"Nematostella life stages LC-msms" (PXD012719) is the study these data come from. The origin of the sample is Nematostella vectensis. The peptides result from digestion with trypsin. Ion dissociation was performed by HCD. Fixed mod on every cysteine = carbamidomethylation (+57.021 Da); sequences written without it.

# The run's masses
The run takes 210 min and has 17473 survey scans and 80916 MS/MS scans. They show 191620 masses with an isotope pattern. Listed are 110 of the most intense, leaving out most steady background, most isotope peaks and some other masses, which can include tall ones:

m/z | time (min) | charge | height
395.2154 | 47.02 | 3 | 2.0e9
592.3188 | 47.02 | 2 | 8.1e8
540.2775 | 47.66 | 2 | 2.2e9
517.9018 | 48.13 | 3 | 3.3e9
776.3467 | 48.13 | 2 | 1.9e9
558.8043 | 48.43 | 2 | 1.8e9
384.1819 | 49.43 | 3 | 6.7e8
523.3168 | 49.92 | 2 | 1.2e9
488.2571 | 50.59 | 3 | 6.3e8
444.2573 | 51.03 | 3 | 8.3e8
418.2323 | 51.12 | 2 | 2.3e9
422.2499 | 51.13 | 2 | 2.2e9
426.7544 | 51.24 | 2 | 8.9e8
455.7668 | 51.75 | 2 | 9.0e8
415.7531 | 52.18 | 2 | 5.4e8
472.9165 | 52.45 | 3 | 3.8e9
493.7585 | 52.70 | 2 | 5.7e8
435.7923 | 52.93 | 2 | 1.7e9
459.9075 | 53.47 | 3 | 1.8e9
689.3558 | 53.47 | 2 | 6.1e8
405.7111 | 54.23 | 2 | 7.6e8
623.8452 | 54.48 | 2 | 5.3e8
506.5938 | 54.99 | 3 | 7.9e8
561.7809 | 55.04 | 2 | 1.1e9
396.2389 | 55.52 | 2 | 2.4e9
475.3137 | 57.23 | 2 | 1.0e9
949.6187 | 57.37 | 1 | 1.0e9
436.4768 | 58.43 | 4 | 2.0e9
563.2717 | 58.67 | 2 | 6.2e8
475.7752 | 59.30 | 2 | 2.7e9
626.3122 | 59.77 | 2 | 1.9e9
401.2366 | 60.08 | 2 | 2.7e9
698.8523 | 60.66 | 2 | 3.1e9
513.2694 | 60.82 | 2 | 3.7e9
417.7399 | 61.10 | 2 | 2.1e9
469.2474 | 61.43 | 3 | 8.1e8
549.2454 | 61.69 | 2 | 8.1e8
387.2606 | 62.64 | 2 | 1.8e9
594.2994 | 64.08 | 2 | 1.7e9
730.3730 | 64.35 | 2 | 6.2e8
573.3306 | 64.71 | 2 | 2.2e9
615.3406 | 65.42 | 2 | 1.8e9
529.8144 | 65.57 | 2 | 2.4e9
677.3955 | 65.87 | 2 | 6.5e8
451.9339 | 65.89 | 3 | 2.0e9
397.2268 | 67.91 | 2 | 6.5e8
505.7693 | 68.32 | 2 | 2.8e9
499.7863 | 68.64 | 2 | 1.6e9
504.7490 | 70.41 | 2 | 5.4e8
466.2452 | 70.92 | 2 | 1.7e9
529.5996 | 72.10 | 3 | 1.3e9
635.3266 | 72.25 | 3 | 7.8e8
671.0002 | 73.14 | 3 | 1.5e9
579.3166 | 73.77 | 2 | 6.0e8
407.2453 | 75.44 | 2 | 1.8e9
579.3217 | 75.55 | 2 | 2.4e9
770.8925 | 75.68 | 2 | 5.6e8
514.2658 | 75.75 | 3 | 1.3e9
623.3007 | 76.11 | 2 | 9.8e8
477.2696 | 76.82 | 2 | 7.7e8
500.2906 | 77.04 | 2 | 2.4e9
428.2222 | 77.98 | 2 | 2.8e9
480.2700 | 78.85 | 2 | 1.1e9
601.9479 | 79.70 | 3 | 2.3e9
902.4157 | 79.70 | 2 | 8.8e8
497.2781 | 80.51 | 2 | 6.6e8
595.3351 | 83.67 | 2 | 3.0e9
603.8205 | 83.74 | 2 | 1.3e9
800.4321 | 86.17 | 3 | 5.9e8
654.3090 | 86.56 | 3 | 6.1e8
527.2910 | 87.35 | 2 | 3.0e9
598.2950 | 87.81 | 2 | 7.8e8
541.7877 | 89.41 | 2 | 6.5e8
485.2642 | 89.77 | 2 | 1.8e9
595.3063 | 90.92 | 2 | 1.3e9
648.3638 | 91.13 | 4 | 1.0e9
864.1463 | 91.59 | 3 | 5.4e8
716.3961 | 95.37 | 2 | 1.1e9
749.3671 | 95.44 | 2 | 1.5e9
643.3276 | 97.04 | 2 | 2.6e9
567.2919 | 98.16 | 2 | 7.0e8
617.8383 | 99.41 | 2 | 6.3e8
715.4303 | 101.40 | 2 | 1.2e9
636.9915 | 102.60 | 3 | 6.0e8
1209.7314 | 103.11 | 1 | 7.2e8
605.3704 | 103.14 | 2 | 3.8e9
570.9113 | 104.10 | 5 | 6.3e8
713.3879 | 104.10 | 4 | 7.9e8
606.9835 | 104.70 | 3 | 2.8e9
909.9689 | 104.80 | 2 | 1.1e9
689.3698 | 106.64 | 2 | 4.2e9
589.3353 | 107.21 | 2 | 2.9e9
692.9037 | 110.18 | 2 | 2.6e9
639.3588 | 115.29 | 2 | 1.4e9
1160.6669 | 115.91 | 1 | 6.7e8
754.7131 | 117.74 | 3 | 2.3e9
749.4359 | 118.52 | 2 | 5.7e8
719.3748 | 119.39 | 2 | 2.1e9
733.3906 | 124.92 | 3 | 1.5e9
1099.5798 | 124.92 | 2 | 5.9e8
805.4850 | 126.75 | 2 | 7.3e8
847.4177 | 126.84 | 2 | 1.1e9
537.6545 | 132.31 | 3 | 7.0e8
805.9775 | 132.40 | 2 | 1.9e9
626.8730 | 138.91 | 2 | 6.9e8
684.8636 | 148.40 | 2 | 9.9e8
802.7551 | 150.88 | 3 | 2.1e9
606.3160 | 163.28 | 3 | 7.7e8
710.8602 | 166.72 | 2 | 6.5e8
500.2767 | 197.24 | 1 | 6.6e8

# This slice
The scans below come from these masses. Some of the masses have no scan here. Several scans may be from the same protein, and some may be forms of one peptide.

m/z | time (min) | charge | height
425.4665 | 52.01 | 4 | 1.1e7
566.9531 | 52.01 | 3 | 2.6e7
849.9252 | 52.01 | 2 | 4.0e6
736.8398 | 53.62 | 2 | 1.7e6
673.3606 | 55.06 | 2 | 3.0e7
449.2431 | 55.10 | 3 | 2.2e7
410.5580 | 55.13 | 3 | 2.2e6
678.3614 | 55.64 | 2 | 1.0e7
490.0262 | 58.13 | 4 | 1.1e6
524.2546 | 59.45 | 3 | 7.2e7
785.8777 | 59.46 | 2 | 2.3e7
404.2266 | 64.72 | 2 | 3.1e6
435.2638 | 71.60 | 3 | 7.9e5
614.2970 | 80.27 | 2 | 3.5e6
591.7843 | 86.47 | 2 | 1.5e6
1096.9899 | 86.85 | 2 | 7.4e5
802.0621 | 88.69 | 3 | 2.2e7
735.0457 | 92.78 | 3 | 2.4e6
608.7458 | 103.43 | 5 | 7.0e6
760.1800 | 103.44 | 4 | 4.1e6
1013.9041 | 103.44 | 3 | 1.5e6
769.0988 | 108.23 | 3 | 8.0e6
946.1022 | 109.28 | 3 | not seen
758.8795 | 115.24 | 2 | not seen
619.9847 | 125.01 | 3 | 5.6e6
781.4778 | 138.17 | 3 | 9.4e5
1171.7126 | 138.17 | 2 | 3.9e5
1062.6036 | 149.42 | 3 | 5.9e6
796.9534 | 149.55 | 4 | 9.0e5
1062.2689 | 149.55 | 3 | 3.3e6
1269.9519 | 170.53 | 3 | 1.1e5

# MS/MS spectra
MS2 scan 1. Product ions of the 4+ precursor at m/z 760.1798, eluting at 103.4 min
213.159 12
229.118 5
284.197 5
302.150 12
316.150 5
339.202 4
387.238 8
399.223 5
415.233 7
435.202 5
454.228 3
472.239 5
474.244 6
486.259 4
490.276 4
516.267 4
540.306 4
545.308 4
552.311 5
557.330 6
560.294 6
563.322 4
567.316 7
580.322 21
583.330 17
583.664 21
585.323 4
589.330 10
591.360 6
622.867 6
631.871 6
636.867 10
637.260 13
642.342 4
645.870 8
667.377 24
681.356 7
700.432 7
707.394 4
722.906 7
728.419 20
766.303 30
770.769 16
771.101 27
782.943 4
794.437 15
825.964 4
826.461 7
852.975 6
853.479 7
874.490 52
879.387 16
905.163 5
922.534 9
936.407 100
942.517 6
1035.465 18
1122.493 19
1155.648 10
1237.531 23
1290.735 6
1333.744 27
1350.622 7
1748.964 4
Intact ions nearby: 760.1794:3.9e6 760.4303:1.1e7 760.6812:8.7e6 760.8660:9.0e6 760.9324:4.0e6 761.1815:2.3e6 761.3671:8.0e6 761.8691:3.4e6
Best match: VILHQHPPGPTIPGFLPNSLKLETYLR
Probability correct: 99%
Close rivals: none
Peak assignments:
mz,ion
213.159,b(2)+
302.150,int(PGF)
415.233,int(IPGF)
490.276,b(9)++
516.267,int(LHQH)
552.311,y(4)+
563.322,int(PPGPTI)
580.322,b(11)-H2O++
583.330,y(15)+++
583.664,y(15)+++ M+1
589.330,b(11)++
591.360,b(5)+
636.867,b(12)-H2O++
645.870,b(12)++
667.377,y(11)++
681.356,y(5)+
722.906,b(14)++
728.419,b(6)+
770.769,y(21)+++
771.101,y(21)+++ M+1
794.437,y(6)+
825.964,y(14)++
826.461,y(14)++ M+1
852.975,b(16)++
853.479,b(16)++ M+1
874.490,y(15)++
922.534,b(8)+
942.517,y(25)+++
1155.648,y(21)++
1290.735,b(12)+
1333.744,y(11)+
Probably mixed in: GILDSVGIESDMER/2 at m/z 760.87, with b(3)+ 284.197, b(4)+ 399.223, y(3)+ 435.202, b(5)+ 486.259, b(6)+ 585.323, y(5)+ 637.260, b(7)+ 642.342, y(6)+ 766.303, y(7)+ 879.387, y(8)+ 936.407, y(11)+ 1237.531, y(12)+ 1350.622

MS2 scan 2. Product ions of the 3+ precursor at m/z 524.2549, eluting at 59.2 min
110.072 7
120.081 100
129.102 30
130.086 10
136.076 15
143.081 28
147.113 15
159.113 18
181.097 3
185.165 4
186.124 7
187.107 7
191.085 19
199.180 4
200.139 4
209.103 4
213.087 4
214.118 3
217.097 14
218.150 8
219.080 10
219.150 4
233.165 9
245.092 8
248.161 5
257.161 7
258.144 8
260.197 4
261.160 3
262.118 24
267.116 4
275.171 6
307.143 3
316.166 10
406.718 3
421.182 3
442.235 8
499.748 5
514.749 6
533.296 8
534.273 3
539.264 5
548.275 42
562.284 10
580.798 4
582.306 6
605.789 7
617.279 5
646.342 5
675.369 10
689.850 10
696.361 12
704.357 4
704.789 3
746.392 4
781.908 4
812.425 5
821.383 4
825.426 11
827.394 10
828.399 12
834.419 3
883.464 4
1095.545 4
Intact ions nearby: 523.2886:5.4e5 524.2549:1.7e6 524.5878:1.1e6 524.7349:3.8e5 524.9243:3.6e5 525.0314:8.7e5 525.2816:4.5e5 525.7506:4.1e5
Best match: FNVDPDAHLSAEQK
Probability correct: 99%
Close rivals: none
Peak assignments:
mz,ion
110.072,imm. H
120.081,imm. F
129.102,y(1)-H2O+
130.086,y(1)-NH3+
147.113,y(1)+
186.124,int(NV-CO)
209.103,int(AH)
213.087,int(DP)
214.118,int(NV)
245.092,b(2)-NH3+
257.161,y(2)-H2O+
258.144,y(2)-NH3+
262.118,b(2)+
275.171,y(2)+
406.718,y(7)++
421.182,int(PDAH)
442.235,y(8)++
499.748,y(9)++
548.275,y(10)++
562.284,y(5)+
605.789,y(11)++
675.369,y(6)+
812.425,y(7)+
883.464,y(8)+
1095.545,y(10)+

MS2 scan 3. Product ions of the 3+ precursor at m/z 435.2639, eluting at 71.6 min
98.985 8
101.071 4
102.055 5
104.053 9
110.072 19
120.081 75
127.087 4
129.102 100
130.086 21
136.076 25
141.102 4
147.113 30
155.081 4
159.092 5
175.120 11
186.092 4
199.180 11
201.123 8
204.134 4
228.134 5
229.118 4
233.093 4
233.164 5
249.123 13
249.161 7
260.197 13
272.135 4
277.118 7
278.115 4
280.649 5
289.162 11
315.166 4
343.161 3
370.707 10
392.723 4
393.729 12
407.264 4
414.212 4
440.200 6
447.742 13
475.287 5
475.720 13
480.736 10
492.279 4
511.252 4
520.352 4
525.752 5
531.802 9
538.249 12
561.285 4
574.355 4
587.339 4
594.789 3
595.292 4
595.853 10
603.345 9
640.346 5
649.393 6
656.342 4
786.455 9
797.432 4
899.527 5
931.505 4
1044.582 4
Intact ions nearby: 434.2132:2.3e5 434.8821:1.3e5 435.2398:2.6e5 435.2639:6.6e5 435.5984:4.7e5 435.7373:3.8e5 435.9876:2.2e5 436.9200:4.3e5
Best match: IKYLHELFLK
Probability correct: 99%
Close rivals: none
Peak assignments:
mz,ion
102.055,imm. E
110.072,imm. H
120.081,imm. F
129.102,y(1)-H2O+
130.086,y(1)-NH3+
136.076,imm. Y
147.113,y(1)+
204.134,y(3)++
260.197,y(2)+
392.723,b(6)++
393.729,y(6)++
407.264,y(3)+
414.212,int(YLH)
520.352,y(4)+
531.802,y(8)++
587.339,y(9)-NH3++
595.853,y(9)++
649.393,y(5)+
786.455,y(6)+
899.527,y(7)+
1044.582,b(8)+

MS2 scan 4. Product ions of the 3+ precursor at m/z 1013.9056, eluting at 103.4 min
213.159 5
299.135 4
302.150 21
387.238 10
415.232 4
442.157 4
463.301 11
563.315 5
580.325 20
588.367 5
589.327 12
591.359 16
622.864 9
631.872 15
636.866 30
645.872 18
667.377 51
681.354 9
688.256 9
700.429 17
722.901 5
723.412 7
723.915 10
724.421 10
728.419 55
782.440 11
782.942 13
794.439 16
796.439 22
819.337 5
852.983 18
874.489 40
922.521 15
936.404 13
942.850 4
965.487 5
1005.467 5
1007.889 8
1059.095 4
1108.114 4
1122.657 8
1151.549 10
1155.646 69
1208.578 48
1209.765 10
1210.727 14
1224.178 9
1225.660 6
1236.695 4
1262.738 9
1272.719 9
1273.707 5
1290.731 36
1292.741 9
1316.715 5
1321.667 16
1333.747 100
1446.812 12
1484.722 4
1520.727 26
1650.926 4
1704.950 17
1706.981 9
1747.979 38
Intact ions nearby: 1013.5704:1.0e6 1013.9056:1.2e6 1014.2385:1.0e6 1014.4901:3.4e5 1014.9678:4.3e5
Best match: VILHQHPPGPTIPGFLPNSLKLETYLR via the M+2 peak
Probability correct: 99%
Close rivals: none
Peak assignments:
mz,ion
213.159,b(2)+
299.135,int(PNS)
302.150,int(PGF)
415.232,int(IPGF)
463.301,b(4)+
563.315,int(PPGPTI)
580.325,b(11)-H2O++
589.327,b(11)++
591.359,b(5)+
636.866,b(12)-H2O++
645.872,b(12)++
667.377,y(11)++
681.354,y(5)+
722.901,b(14)++
723.915,y(12)++
724.421,y(12)++ M+1
728.419,b(6)+
794.439,y(6)+
796.439,b(15)++
852.983,b(16)++
874.489,y(15)++
922.521,b(8)+
1122.657,y(9)+
1155.646,y(21)++
1224.178,y(22)++
1236.695,y(10)+
1262.738,a(12)+
1272.719,b(12)-H2O+
1273.707,b(12)-NH3+
1290.731,b(12)+
1316.715,y(11)-NH3+
1333.747,y(11)+
1446.812,y(12)+
1650.926,y(14)+
1704.950,b(16)+
1747.979,y(15)+

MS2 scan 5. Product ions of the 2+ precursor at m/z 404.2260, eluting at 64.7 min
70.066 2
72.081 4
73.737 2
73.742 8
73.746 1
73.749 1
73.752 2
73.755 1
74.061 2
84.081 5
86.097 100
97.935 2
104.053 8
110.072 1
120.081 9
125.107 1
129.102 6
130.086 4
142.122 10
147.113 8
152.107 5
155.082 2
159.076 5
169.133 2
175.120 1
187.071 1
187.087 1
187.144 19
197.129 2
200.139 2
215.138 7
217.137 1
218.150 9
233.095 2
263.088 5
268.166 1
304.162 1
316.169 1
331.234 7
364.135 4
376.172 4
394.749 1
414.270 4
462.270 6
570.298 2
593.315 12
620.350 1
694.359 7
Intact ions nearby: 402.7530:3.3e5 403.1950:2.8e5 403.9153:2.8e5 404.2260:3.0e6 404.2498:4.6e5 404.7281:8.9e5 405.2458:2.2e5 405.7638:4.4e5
Best match: LTMMLAK
Probability correct: 99%
Close rivals: none
Peak assignments:
mz,ion
74.061,imm. T
84.081,imm. K-NH3
86.097,imm. L/I
104.053,imm. M
129.102,y(1)-H2O+
130.086,y(1)-NH3+
147.113,y(1)+
187.144,a(2)+
197.129,b(2)-H2O+
200.139,y(2)-H2O+
215.138,b(2)+
218.150,y(2)+
233.095,int(TM)
263.088,int(MM)
316.169,int(MLA)
331.234,y(3)+
364.135,int(TMM)
376.172,int(MML)
462.270,y(4)+
593.315,y(5)+
694.359,y(6)+

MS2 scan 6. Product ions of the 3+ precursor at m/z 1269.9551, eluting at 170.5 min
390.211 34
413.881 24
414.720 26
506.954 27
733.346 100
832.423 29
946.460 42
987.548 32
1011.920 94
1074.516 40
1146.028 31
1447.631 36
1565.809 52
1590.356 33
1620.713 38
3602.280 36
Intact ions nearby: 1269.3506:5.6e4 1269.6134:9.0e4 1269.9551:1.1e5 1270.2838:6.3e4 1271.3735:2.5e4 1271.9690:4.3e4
Best match: TLPYLVSNVIELLDVDPQDYAEEDGANVDLDSQR via the M+2 peak
Probability correct: 50%
Close rivals: TLPYLVSNVIELLDVDPQ(deam)DYAEEDGANVDLDSQR via the M+1 peak (confidence 10%)
The extra dalton could be deamidation or an isotope peak.
Peak assignments under the best match:
mz,ion
390.211,y(3)+
733.346,y(6)+
832.423,y(7)+
946.460,y(8)+
987.548,b(9)+
1074.516,y(10)+
1447.631,y(13)+

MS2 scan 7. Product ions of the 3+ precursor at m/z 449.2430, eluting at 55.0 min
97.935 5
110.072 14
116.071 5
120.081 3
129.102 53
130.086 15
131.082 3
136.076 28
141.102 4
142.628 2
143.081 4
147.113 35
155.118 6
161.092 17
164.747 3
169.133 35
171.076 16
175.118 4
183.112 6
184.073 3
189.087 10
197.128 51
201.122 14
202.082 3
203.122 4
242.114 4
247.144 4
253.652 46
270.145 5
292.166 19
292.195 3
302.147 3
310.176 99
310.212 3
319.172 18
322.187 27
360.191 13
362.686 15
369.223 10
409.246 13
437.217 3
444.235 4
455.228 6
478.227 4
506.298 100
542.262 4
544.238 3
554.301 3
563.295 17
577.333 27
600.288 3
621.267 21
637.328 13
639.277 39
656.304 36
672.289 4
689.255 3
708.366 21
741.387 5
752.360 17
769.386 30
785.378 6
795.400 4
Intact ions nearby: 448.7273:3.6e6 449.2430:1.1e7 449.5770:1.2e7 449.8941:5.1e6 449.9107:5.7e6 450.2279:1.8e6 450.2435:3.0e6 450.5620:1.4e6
Best match: KYYSNLAPVYK
Probability correct: 99%
Close rivals: none
Peak assignments:
mz,ion
129.102,y(1)-H2O+
130.086,y(1)-NH3+
136.076,imm. Y
147.113,y(1)+
169.133,int(PV-CO)
184.073,int(SN-H2O)
197.128,int(PV)
202.082,int(SN)
253.652,y(4)++
292.166,b(2)+
310.176,y(2)+
360.191,int(PVY)
409.246,y(3)+
437.217,b(3)-H2O+
455.228,b(3)+
478.227,int(YSNL)
506.298,y(4)+
542.262,b(4)+
577.333,y(5)+
639.277,b(5)-NH3+
656.304,b(5)+
752.360,b(6)-NH3+
769.386,b(6)+

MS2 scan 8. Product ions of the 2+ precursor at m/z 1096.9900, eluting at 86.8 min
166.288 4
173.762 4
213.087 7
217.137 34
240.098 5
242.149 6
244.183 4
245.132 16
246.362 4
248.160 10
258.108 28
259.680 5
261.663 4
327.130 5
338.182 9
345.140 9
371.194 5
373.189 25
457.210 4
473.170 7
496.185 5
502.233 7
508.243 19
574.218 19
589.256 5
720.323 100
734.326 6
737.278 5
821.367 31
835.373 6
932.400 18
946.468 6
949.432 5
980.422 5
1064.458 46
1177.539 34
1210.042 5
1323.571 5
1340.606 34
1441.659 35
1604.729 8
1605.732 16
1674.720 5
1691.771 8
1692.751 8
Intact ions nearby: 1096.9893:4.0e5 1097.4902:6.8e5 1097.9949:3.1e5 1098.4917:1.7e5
Best match: MIQESYTYIDQTPDMETK
Probability correct: 99%
Close rivals: none
Peak assignments:
mz,ion
213.087,int(PD)
217.137,a(2)+
240.098,int(QE-H2O)
242.149,int(IQ)
245.132,b(2)+
248.160,y(2)+
258.108,int(QE)
327.130,int(QES-H2O)
345.140,int(QES)
371.194,int(IQE)
373.189,b(3)+
473.170,int(PDME)
502.233,b(4)+
508.243,y(4)+
574.218,int(PDMET)
589.256,b(5)+
720.323,y(6)+
734.326,b(6)-H2O+
821.367,y(7)+
835.373,b(7)-H2O+
932.400,y(8)-NH3+
949.432,y(8)+
1064.458,y(9)+
1177.539,y(10)+
1323.571,y(11)-NH3+
1340.606,y(11)+
1441.659,y(12)+
1604.729,y(13)+
1674.720,y(14)-NH3+

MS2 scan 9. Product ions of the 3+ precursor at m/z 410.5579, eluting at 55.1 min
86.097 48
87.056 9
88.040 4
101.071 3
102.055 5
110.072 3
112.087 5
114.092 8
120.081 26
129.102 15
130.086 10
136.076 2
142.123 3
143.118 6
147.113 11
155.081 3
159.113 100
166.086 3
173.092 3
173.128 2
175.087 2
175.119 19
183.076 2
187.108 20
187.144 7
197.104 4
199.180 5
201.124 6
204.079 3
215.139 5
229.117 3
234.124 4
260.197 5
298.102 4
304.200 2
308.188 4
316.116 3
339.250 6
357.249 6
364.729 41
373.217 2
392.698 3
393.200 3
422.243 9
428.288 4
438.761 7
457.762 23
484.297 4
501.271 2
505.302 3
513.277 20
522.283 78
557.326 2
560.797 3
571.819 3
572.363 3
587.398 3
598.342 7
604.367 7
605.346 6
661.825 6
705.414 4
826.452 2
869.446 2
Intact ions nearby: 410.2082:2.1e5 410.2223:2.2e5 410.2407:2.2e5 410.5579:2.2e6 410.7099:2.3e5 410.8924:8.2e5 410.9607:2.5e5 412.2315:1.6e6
Best match: SVETGWPRIGK
Probability correct: 50%
Close rivals: none
Peak assignments:
mz,ion
86.097,imm. L/I
102.055,imm. E
112.087,imm. R-NH3
129.102,y(1)-H2O+
130.086,y(1)-NH3+
147.113,y(1)+
159.113,y(3)++
187.108,b(2)+
201.124,int(VE-CO)
229.117,int(VE)
457.762,y(8)++
513.277,y(9)-H2O++
522.283,y(9)++
571.819,y(10)++

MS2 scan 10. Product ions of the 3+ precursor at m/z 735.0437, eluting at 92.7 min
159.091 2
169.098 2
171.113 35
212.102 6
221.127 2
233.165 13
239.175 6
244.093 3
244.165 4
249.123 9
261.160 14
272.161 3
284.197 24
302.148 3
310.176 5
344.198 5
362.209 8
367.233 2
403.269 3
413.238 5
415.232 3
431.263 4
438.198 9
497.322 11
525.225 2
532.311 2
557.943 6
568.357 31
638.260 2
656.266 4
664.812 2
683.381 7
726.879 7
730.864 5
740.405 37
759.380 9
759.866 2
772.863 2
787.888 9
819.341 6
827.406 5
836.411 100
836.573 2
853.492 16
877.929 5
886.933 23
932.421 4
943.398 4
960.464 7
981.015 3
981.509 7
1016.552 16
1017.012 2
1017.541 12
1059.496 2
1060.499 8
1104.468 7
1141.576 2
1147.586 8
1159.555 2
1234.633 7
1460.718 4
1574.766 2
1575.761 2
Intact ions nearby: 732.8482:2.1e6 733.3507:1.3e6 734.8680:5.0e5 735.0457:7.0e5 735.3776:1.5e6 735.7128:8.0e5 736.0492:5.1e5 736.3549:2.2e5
Best match: AVLFTPGGPESMYIGDAPRPK
Probability correct: 99%
Close rivals: none
Peak assignments:
mz,ion
169.098,int(AP)
171.113,b(2)+
212.102,int(PGG)
221.127,int(FT-CO)
233.165,int(LF-CO)
244.093,int(GDA)
244.165,y(2)+
249.123,int(FT)
261.160,int(LF)
284.197,b(3)+
344.198,int(LFT-H2O)
362.209,int(LFT)
403.269,a(4)+
431.263,b(4)+
438.198,int(PGGPE)
497.322,y(4)+
532.311,b(5)+
568.357,y(5)+
683.381,y(6)+
730.864,y(13)++
740.405,y(7)+
759.380,y(14)++
787.888,y(15)++
827.406,y(16)-H2O++
836.411,y(16)++
853.492,y(8)+
877.929,y(17)-H2O++
886.933,y(17)++
960.464,y(18)++
1016.552,y(9)+
1017.012,y(19)++
1147.586,y(10)+
1234.633,y(11)+
1460.718,y(13)+
1574.766,y(15)+
1575.761,y(15)+ M+1

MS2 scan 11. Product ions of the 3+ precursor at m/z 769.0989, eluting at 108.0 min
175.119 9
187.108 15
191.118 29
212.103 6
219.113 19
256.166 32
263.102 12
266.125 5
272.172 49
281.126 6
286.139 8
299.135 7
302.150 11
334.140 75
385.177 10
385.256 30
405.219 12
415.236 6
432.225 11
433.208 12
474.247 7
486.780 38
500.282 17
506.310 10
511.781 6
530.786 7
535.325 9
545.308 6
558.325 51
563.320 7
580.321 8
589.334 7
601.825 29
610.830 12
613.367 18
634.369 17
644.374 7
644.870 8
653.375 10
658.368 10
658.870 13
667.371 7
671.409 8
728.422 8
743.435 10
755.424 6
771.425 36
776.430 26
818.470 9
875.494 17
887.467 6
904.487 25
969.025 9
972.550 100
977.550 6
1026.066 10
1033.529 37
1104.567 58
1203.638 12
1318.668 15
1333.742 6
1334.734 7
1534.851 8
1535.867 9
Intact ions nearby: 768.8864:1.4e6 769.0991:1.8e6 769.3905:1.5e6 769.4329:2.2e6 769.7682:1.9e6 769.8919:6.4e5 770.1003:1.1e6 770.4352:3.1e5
Best match: (carb)-VILHQHPPGPTIPGFLPNSLK
Probability correct: 85%
Close rivals: none
Peak assignments:
mz,ion
256.166,b(2)+
281.126,int(PNS-H2O)
299.135,int(PNS)
302.150,int(PGF)
415.236,int(IPGF)
486.780,y(9)++
506.310,b(4)+
511.781,b(9)++
558.325,y(5)+
563.320,int(PPGPTI)
601.825,b(11)-H2O++
610.830,b(11)++
634.369,b(5)+
658.368,b(12)-H2O++
658.870,b(12)-H2O++ M+1
667.371,b(12)++
671.409,y(6)+
743.435,a(6)+
771.425,b(6)+
818.470,y(7)+
875.494,y(8)+
969.025,y(18)++
972.550,y(9)+
1203.638,b(11)-NH3+
1333.742,b(12)+
1334.734,b(12)+ M+1
1534.851,y(15)+
1535.867,y(15)+ M+1

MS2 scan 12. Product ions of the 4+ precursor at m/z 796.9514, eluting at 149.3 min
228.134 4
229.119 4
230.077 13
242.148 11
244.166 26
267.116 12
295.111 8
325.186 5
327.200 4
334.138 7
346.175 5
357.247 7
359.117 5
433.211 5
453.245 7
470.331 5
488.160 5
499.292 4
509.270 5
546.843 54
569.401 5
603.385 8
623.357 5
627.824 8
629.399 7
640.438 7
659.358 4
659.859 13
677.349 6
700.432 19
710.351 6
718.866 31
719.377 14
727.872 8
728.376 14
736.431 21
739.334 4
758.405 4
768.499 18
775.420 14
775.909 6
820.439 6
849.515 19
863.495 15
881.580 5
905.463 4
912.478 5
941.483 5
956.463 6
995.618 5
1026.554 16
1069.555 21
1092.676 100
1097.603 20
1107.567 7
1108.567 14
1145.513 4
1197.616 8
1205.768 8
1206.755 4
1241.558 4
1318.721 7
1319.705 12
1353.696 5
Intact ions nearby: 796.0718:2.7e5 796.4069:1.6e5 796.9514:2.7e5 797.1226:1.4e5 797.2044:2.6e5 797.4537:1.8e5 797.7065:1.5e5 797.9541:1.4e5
Best match: NDEELNKLLQGVTIAQGGVLPNIQAVLLPK
Probability correct: 99%
Close rivals: none
Peak assignments:
mz,ion
228.134,int(LN)
230.077,b(2)+
242.148,int(LQ)
244.166,y(2)+
325.186,int(LPN)
327.200,int(GGVL)
357.247,y(3)+
359.117,b(3)+
453.245,int(PNIQ)
470.331,y(4)+
488.160,b(4)+
546.843,y(10)++
569.401,y(5)+
603.385,y(11)++
627.824,b(11)++
640.438,y(6)+
677.349,b(12)++
718.866,b(13)-H2O++
719.377,b(13)-NH3++
727.872,b(13)++
728.376,b(13)++ M+1
768.499,y(7)+
775.420,b(14)-H2O++
775.909,b(14)-NH3++
881.580,y(8)+
912.478,b(17)++
956.463,b(8)+
995.618,y(9)+
1069.555,b(9)+
1092.676,y(10)+
1197.616,b(10)+
1205.768,y(11)+
1353.696,b(12)+

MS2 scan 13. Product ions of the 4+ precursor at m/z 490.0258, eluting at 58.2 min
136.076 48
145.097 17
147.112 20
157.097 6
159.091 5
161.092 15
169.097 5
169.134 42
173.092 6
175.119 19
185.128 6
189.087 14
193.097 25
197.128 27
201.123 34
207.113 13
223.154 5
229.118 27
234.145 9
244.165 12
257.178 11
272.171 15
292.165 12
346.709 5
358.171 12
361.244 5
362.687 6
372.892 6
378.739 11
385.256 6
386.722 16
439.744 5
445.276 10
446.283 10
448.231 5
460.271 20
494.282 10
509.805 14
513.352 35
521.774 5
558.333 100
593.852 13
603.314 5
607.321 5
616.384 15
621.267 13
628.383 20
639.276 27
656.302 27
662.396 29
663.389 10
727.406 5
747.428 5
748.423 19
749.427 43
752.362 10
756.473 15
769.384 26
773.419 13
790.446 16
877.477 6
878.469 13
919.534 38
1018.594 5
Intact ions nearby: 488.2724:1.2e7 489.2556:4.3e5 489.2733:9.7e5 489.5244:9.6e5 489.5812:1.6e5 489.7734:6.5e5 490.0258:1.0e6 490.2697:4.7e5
Best match: KYYSNLAPVYKDLRPK via the M+2 peak
Probability correct: 99%
Close rivals: none
Peak assignments:
mz,ion
136.076,imm. Y
147.112,y(1)+
169.097,int(AP)
169.134,int(PV-CO)
185.128,int(LA)
197.128,int(PV)
201.123,int(DL-CO)
229.118,int(DL)
244.165,y(2)+
257.178,y(4)++
292.165,b(2)+
378.739,y(6)++
460.271,y(7)++
509.805,y(8)++
513.352,y(4)+
558.333,y(9)++
593.852,y(10)++
603.314,int(PVYKD)
628.383,y(5)+
639.276,b(5)-NH3+
656.302,b(5)+
752.362,b(6)-NH3+
756.473,y(6)+
769.384,b(6)+
919.534,y(7)+
1018.594,y(8)+

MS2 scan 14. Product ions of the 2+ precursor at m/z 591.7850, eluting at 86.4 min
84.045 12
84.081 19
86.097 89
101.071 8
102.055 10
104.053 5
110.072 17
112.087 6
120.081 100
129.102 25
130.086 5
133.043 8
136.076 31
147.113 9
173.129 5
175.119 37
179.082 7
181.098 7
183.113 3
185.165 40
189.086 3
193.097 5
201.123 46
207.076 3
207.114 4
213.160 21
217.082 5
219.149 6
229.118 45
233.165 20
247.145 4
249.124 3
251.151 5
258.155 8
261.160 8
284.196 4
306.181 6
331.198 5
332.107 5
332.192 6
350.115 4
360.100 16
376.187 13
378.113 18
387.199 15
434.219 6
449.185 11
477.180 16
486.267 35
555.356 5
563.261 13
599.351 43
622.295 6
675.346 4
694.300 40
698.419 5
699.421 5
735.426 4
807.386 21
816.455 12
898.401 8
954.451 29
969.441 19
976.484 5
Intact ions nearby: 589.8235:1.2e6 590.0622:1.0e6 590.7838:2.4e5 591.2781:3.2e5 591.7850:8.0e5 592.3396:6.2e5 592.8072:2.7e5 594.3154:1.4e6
Best match: VEFIMEQMR
Probability correct: 99%
Close rivals: none
Peak assignments:
mz,ion
84.045,imm. E-H2O
86.097,imm. L/I
101.071,imm. Q
102.055,imm. E
104.053,imm. M
112.087,imm. R-NH3
120.081,imm. F
175.119,y(1)+
201.123,a(2)+
229.118,b(2)+
233.165,int(FI-CO)
261.160,int(FI)
376.187,b(3)+
434.219,y(3)+
563.261,y(4)+
694.300,y(5)+
807.386,y(6)+
954.451,y(7)+

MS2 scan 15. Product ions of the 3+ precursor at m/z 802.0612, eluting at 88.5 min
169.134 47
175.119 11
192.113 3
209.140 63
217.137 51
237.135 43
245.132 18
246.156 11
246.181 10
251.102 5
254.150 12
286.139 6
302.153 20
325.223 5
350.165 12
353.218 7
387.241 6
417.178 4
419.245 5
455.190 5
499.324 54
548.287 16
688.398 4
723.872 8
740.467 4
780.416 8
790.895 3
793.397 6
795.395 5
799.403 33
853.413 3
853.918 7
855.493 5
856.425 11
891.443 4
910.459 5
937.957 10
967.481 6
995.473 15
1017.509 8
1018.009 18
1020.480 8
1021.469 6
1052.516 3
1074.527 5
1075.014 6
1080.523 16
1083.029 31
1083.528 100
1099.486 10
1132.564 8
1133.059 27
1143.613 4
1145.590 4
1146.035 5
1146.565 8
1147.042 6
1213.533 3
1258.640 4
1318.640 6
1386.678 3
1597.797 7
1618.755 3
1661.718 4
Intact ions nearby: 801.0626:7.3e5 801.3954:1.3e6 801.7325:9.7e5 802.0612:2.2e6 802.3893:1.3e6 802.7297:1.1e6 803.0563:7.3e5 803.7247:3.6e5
Best match: IMGIDYNPNQDCKDQIPGVVK
Probability correct: 99%
Close rivals: none
Peak assignments:
mz,ion
217.137,a(2)+
245.132,b(2)+
246.181,y(2)+
254.150,int(PGV)
286.139,int(GID)
302.153,b(3)+
353.218,int(PGVV)
417.178,int(MGID)
419.245,y(8)-H2O++
455.190,int(PNQD)
499.324,y(5)+
740.467,y(7)+
790.895,y(14)-NH3++
799.403,y(14)++
855.493,y(8)+
856.425,y(15)++
937.957,y(16)++
995.473,y(17)++
1080.523,y(19)++
1143.613,y(10)+
1146.035,y(20)++
1258.640,y(11)+
1597.797,y(14)+

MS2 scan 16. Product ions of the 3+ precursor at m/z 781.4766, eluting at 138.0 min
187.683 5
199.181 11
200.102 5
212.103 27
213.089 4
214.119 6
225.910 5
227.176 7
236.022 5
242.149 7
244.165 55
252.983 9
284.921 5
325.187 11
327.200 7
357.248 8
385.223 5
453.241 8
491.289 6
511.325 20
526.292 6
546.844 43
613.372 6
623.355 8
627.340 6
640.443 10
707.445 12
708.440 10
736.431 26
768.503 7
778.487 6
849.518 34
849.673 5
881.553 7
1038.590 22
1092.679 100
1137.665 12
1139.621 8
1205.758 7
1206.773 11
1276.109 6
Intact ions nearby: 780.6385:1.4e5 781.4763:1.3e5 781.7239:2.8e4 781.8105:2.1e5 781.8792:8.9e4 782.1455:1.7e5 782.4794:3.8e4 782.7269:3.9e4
Relative to scan 12, this peptide measures about 842.37 Da lighter. The peaks in common include scan 12's y(2)+, y(3)+, y(6)+, y(7)+, y(10)+, y(10)++ and y(11)+. Moved by the same mass: scan 12's b(12)+ to 511.325 (b(5)+ here).
Best match: LLQGVTIAQGGVLPNIQAVLLPK
Probability correct: 90%
Close rivals: none
Peak assignments:
mz,ion
199.181,a(2)+
200.102,int(AQ)
212.103,int(PN)
214.119,int(GGV)
227.176,b(2)+
242.149,int(LQ)
244.165,y(2)+
325.187,int(LPN)
357.248,y(3)+
511.325,b(5)+
546.844,y(10)++
623.355,int(PNIQAV)
640.443,y(6)+
707.445,b(7)-H2O+
708.440,b(7)-NH3+
768.503,y(7)+
778.487,b(8)-H2O+
1038.590,b(11)+
1092.679,y(10)+
1137.665,b(12)+
1205.758,y(11)+

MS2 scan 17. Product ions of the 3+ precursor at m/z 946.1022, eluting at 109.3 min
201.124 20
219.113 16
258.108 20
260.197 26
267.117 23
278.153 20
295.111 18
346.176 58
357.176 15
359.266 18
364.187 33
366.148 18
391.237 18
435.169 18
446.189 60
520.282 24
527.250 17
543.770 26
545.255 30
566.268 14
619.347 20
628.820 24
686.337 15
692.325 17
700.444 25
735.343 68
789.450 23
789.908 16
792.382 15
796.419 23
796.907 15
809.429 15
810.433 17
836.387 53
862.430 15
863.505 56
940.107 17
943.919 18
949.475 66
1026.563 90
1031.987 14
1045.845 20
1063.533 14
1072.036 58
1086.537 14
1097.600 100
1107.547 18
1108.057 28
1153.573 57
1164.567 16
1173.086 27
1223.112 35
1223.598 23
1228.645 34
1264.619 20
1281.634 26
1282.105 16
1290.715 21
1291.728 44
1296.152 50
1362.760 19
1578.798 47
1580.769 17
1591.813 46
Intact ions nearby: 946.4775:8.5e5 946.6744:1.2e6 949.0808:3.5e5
Best match: LCEEELN(deam)KFWDDGLHLTPQGYDR
Probability correct: 80%
Close rivals: none
Peak assignments:
mz,ion
543.770,y(9)++
628.820,y(11)++
686.337,y(12)++
735.343,y(6)+
836.387,y(7)+
940.107,precursor-H2O+++
949.475,y(8)+
1031.987,y(17)++
1086.537,y(9)+
1282.105,y(21)++

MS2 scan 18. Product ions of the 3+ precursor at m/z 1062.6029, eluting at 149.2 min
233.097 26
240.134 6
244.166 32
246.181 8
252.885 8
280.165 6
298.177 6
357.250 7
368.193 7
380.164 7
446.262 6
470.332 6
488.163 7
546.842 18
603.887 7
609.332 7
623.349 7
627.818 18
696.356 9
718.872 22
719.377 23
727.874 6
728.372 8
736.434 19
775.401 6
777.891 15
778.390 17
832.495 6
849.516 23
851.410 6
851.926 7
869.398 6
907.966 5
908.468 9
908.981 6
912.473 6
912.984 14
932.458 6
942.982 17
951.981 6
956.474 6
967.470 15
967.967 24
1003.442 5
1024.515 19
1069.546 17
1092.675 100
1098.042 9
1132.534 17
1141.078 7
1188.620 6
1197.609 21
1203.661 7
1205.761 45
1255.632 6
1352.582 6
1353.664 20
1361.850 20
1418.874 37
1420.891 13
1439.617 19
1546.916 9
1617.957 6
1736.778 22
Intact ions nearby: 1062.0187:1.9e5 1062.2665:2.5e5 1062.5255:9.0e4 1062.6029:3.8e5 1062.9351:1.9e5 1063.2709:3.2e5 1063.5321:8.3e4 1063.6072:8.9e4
Best match: NDEELNKLLQGVTIAQGGVLPNIQAVLLPK via the M+1 peak
Probability correct: 99%
Close rivals: none
Peak assignments:
mz,ion
244.166,y(2)+
357.250,y(3)+
470.332,y(4)+
488.163,b(4)+
546.842,y(10)++
623.349,int(PNIQAV)
627.818,b(11)++
718.872,b(13)-H2O++
719.377,b(13)-NH3++
727.874,b(13)++
728.372,b(13)++ M+1
775.401,b(14)-H2O++
912.473,b(17)++
932.458,b(18)-NH3++
956.474,b(8)+
1069.546,b(9)+
1092.675,y(10)+
1197.609,b(10)+
1205.761,y(11)+
1361.850,y(13)+
1418.874,y(14)+
1546.916,y(15)+
1617.957,y(16)+

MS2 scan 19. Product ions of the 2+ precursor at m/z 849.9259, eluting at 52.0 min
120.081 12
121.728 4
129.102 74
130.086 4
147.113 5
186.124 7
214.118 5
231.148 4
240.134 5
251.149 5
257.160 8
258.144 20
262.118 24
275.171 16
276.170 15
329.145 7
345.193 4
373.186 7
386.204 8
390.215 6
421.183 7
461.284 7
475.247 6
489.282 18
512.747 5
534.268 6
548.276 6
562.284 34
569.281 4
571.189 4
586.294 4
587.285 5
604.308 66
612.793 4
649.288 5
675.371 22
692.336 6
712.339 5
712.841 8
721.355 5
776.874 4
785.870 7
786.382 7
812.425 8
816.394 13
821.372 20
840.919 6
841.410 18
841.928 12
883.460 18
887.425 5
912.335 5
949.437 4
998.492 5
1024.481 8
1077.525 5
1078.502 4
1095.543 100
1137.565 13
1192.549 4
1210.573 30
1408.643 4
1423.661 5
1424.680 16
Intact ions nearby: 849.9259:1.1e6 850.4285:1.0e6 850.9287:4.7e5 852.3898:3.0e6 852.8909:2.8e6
Against scan 2, this peptide measures about 128.09 Da heavier. The peaks in common include that scan's y(1)+, y(2)+, y(5)+, y(6)+, y(7)+, y(8)+, y(10)+ and y(10)++. Shifted by that mass: that scan's b(2)+ to 390.215 (b(3)+ here).
Best match: KFNVDPDAHLSAEQK
Probability correct: 99%
Close rivals: none
Peak assignments:
mz,ion
120.081,imm. F
129.102,y(1)-H2O+
130.086,y(1)-NH3+
147.113,y(1)+
186.124,int(NV-CO)
214.118,int(NV)
251.149,int(HL)
257.160,y(2)-H2O+
258.144,y(2)-NH3+
262.118,int(FN)
275.171,y(2)+
276.170,b(2)+
329.145,int(NVD)
373.186,b(3)-NH3+
386.204,y(3)-H2O+
390.215,b(3)+
421.183,int(PDAH)
461.284,a(4)+
475.247,y(4)+
489.282,b(4)+
512.747,b(9)++
534.268,int(PDAHL)
548.276,y(10)++
562.284,y(5)+
569.281,b(10)++
586.294,b(5)-H2O+
587.285,b(5)-NH3+
604.308,b(5)+
612.793,b(11)++
675.371,y(6)+
712.339,y(13)++
712.841,b(13)++
776.874,b(14)++
785.870,y(14)++
812.425,y(7)+
816.394,b(7)+
840.919,precursor-H2O++
841.410,precursor-NH3++
883.460,y(8)+
887.425,b(8)+
998.492,y(9)+
1024.481,b(9)+
1077.525,y(10)-H2O+
1078.502,y(10)-NH3+
1095.543,y(10)+
1137.565,b(10)+
1192.549,y(11)-H2O+
1210.573,y(11)+
1423.661,y(13)+
1424.680,b(13)+

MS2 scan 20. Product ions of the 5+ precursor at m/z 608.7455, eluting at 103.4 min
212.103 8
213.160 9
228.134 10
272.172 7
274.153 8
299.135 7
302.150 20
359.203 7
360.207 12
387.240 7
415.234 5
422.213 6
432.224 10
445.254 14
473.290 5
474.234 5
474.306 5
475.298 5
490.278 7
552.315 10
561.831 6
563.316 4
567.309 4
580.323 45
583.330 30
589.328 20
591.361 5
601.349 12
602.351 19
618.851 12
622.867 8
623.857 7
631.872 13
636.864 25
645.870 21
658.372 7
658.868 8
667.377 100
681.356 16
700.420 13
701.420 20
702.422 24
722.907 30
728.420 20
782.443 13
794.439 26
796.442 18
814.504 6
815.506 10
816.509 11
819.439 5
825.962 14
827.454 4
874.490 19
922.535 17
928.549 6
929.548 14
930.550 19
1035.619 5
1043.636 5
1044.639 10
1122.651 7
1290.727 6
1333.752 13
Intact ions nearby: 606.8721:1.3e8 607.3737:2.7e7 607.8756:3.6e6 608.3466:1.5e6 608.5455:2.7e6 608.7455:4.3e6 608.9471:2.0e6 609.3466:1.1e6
Best match: VILHQHPPGPTIPGFLPNSLKLETYLR via the M+2 peak
Probability correct: 99%
Close rivals: none
Peak assignments:
mz,ion
212.103,int(PN)
213.160,b(2)+
299.135,int(PNS)
302.150,int(PGF)
415.234,int(IPGF)
445.254,y(11)+++
490.278,b(9)++
552.315,y(4)+
561.831,y(9)++
563.316,int(PPGPTI)
580.323,b(11)-H2O++
583.330,y(15)+++
589.328,b(11)++
591.361,b(5)+
618.851,y(10)++
636.864,b(12)-H2O++
645.870,b(12)++
658.372,y(11)-H2O++
658.868,y(11)-NH3++
667.377,y(11)++
681.356,y(5)+
722.907,b(14)++
728.420,b(6)+
794.439,y(6)+
796.442,b(15)++
825.962,y(14)++
874.490,y(15)++
1035.619,y(8)+
1122.651,y(9)+
1290.727,b(12)+
1333.752,y(11)+

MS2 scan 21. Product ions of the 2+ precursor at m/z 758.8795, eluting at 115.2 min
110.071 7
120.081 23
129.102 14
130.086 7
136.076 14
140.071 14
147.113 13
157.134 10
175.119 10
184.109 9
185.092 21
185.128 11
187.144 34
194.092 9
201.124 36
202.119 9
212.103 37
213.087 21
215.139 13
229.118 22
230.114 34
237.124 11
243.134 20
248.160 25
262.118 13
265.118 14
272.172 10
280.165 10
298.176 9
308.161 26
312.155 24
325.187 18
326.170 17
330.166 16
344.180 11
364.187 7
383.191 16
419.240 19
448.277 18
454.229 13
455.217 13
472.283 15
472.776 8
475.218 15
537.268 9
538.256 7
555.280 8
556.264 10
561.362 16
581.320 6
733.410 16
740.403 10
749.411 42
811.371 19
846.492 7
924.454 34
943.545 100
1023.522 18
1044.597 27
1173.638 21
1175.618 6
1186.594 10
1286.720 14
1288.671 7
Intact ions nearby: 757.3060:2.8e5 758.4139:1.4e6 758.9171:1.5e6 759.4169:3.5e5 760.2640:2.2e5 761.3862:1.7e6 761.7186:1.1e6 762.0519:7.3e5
Best match: DITYVINYDFPR via the M+1 peak
Probability correct: 99%
Close rivals: none
Peak assignments:
mz,ion
120.081,imm. F
136.076,imm. Y
175.119,y(1)+
201.124,a(2)+
229.118,b(2)+
272.172,y(2)+
312.155,b(3)-H2O+
330.166,b(3)+
364.187,int(TYV)
419.240,y(3)+
475.218,b(4)-H2O+
811.371,y(6)+
924.454,y(7)+
1023.522,y(8)+
1186.594,y(9)+

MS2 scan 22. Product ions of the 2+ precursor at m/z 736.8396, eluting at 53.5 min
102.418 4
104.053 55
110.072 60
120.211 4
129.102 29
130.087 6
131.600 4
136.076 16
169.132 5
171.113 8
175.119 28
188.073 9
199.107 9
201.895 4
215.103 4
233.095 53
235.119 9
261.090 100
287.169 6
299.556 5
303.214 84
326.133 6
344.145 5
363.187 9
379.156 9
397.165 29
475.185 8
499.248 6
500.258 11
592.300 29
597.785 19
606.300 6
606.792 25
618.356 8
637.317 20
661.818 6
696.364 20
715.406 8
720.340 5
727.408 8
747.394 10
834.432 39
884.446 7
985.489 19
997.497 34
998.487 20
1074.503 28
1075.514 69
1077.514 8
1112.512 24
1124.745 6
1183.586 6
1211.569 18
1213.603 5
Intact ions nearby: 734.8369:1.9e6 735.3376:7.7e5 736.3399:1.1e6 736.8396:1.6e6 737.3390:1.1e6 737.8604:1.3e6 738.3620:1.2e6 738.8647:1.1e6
Best match: MEVDYSETVDKR via the M+1 peak
Probability correct: 99%
Close rivals: none
Peak assignments:
mz,ion
104.053,imm. M
136.076,imm. Y
175.119,y(1)+
215.103,int(VD)
233.095,a(2)+
261.090,b(2)+
303.214,y(2)+
326.133,int(EVD-H2O)
344.145,int(EVD)
475.185,b(4)+
499.248,y(8)++
597.785,y(10)-NH3++
606.300,y(10)++
618.356,y(5)+
661.818,y(11)-H2O++
747.394,y(6)+
834.432,y(7)+
997.497,y(8)+
1112.512,y(9)+

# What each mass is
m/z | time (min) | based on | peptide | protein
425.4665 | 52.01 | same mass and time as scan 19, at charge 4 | KFNVDPDAHLSAEQK | Failed axon connections homolog (A7RZI7)
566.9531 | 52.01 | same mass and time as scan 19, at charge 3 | KFNVDPDAHLSAEQK | Failed axon connections homolog (A7RZI7)
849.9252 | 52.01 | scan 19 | KFNVDPDAHLSAEQK | Failed axon connections homolog (A7RZI7)
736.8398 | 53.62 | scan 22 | MEVDYSETVDKR via the M+1 peak | PCI domain-containing protein (A7SCN9)
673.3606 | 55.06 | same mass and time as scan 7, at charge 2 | KYYSNLAPVYK | Failed axon connections homolog (A7RZI7)
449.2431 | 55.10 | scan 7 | KYYSNLAPVYK | Failed axon connections homolog (A7RZI7)
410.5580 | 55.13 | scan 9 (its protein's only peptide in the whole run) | SVETGWPRIGK (only a guess) | Uncharacterized protein (A7TAT9), if the peptide is right (rests on one peptide)
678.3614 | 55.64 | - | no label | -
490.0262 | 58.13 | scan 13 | KYYSNLAPVYKDLRPK via the M+2 peak | Failed axon connections homolog (A7RZI7)
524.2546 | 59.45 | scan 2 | FNVDPDAHLSAEQK | Failed axon connections homolog (A7RZI7)
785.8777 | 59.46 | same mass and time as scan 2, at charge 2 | FNVDPDAHLSAEQK | Failed axon connections homolog (A7RZI7)
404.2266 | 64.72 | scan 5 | LTMMLAK | PCI domain-containing protein (A7SCN9)
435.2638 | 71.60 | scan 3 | IKYLHELFLK | DH domain-containing protein (A7RJR9)
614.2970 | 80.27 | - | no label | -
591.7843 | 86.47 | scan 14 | VEFIMEQMR | PCI domain-containing protein (A7SCN9)
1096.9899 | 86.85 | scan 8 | MIQESYTYIDQTPDMETK | PCI domain-containing protein (A7SCN9)
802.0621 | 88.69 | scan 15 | IMGIDYNPNQDCKDQIPGVVK | SEA domain-containing protein (A7RF02)
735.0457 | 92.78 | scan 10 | AVLFTPGGPESMYIGDAPRPK | Enoyl reductase (ER) domain-containing protein (A7T010)
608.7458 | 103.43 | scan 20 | VILHQHPPGPTIPGFLPNSLKLETYLR via the M+2 peak | Failed axon connections homolog (A7RZI7)
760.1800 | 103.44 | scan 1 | VILHQHPPGPTIPGFLPNSLKLETYLR | Failed axon connections homolog (A7RZI7)
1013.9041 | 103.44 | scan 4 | VILHQHPPGPTIPGFLPNSLKLETYLR via the M+2 peak | Failed axon connections homolog (A7RZI7)
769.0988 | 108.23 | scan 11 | (carb)-VILHQHPPGPTIPGFLPNSLK | Failed axon connections homolog (A7RZI7)
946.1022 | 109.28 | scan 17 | LCEEELN(deam)KFWDDGLHLTPQGYDR (uncertain) | DH domain-containing protein (A7RJR9), if the peptide is right
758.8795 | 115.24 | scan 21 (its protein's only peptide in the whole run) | DITYVINYDFPR via the M+1 peak | RNA helicase (A7S9G4) (rests on one peptide)
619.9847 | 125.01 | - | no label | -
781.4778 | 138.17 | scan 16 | LLQGVTIAQGGVLPNIQAVLLPK | Histone H2A (A7RFQ0)
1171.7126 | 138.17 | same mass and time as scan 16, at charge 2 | LLQGVTIAQGGVLPNIQAVLLPK | Histone H2A (A7RFQ0)
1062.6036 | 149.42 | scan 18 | NDEELNKLLQGVTIAQGGVLPNIQAVLLPK via the M+1 peak | Histone H2A (A7RFQ0)
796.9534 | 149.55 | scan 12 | NDEELNKLLQGVTIAQGGVLPNIQAVLLPK | Histone H2A (A7RFQ0)
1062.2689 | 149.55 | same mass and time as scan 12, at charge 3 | NDEELNKLLQGVTIAQGGVLPNIQAVLLPK | Histone H2A (A7RFQ0)
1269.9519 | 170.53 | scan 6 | TLPYLVSNVIELLDVDPQDYAEEDGANVDLDSQR via the M+2 peak (only a guess) | AAA+ ATPase domain-containing protein (A7SFP4), if the peptide is right

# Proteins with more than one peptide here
- Scans 1, 2, 4, 7, 11, 13, 19 and 20: 6 peptides of Failed axon connections homolog (NEMVEDRAFT_v1g98829, A7RZI7). These scans cover residues 1-27, 71-85 and 117-132 of its 230 residues.
- Scans 5, 8, 14 and 22: 4 peptides of PCI domain-containing protein (NEMVEDRAFT_v1g113443, A7SCN9). These scans cover residues 8-19, 96-113, 137-143 and 176-184 of its 446 residues.
- Scans 12, 16 and 18: 2 peptides of Histone H2A (NEMVEDRAFT_v1g177240, A7RFQ0). These scans cover residues 89-118 of its 140 residues.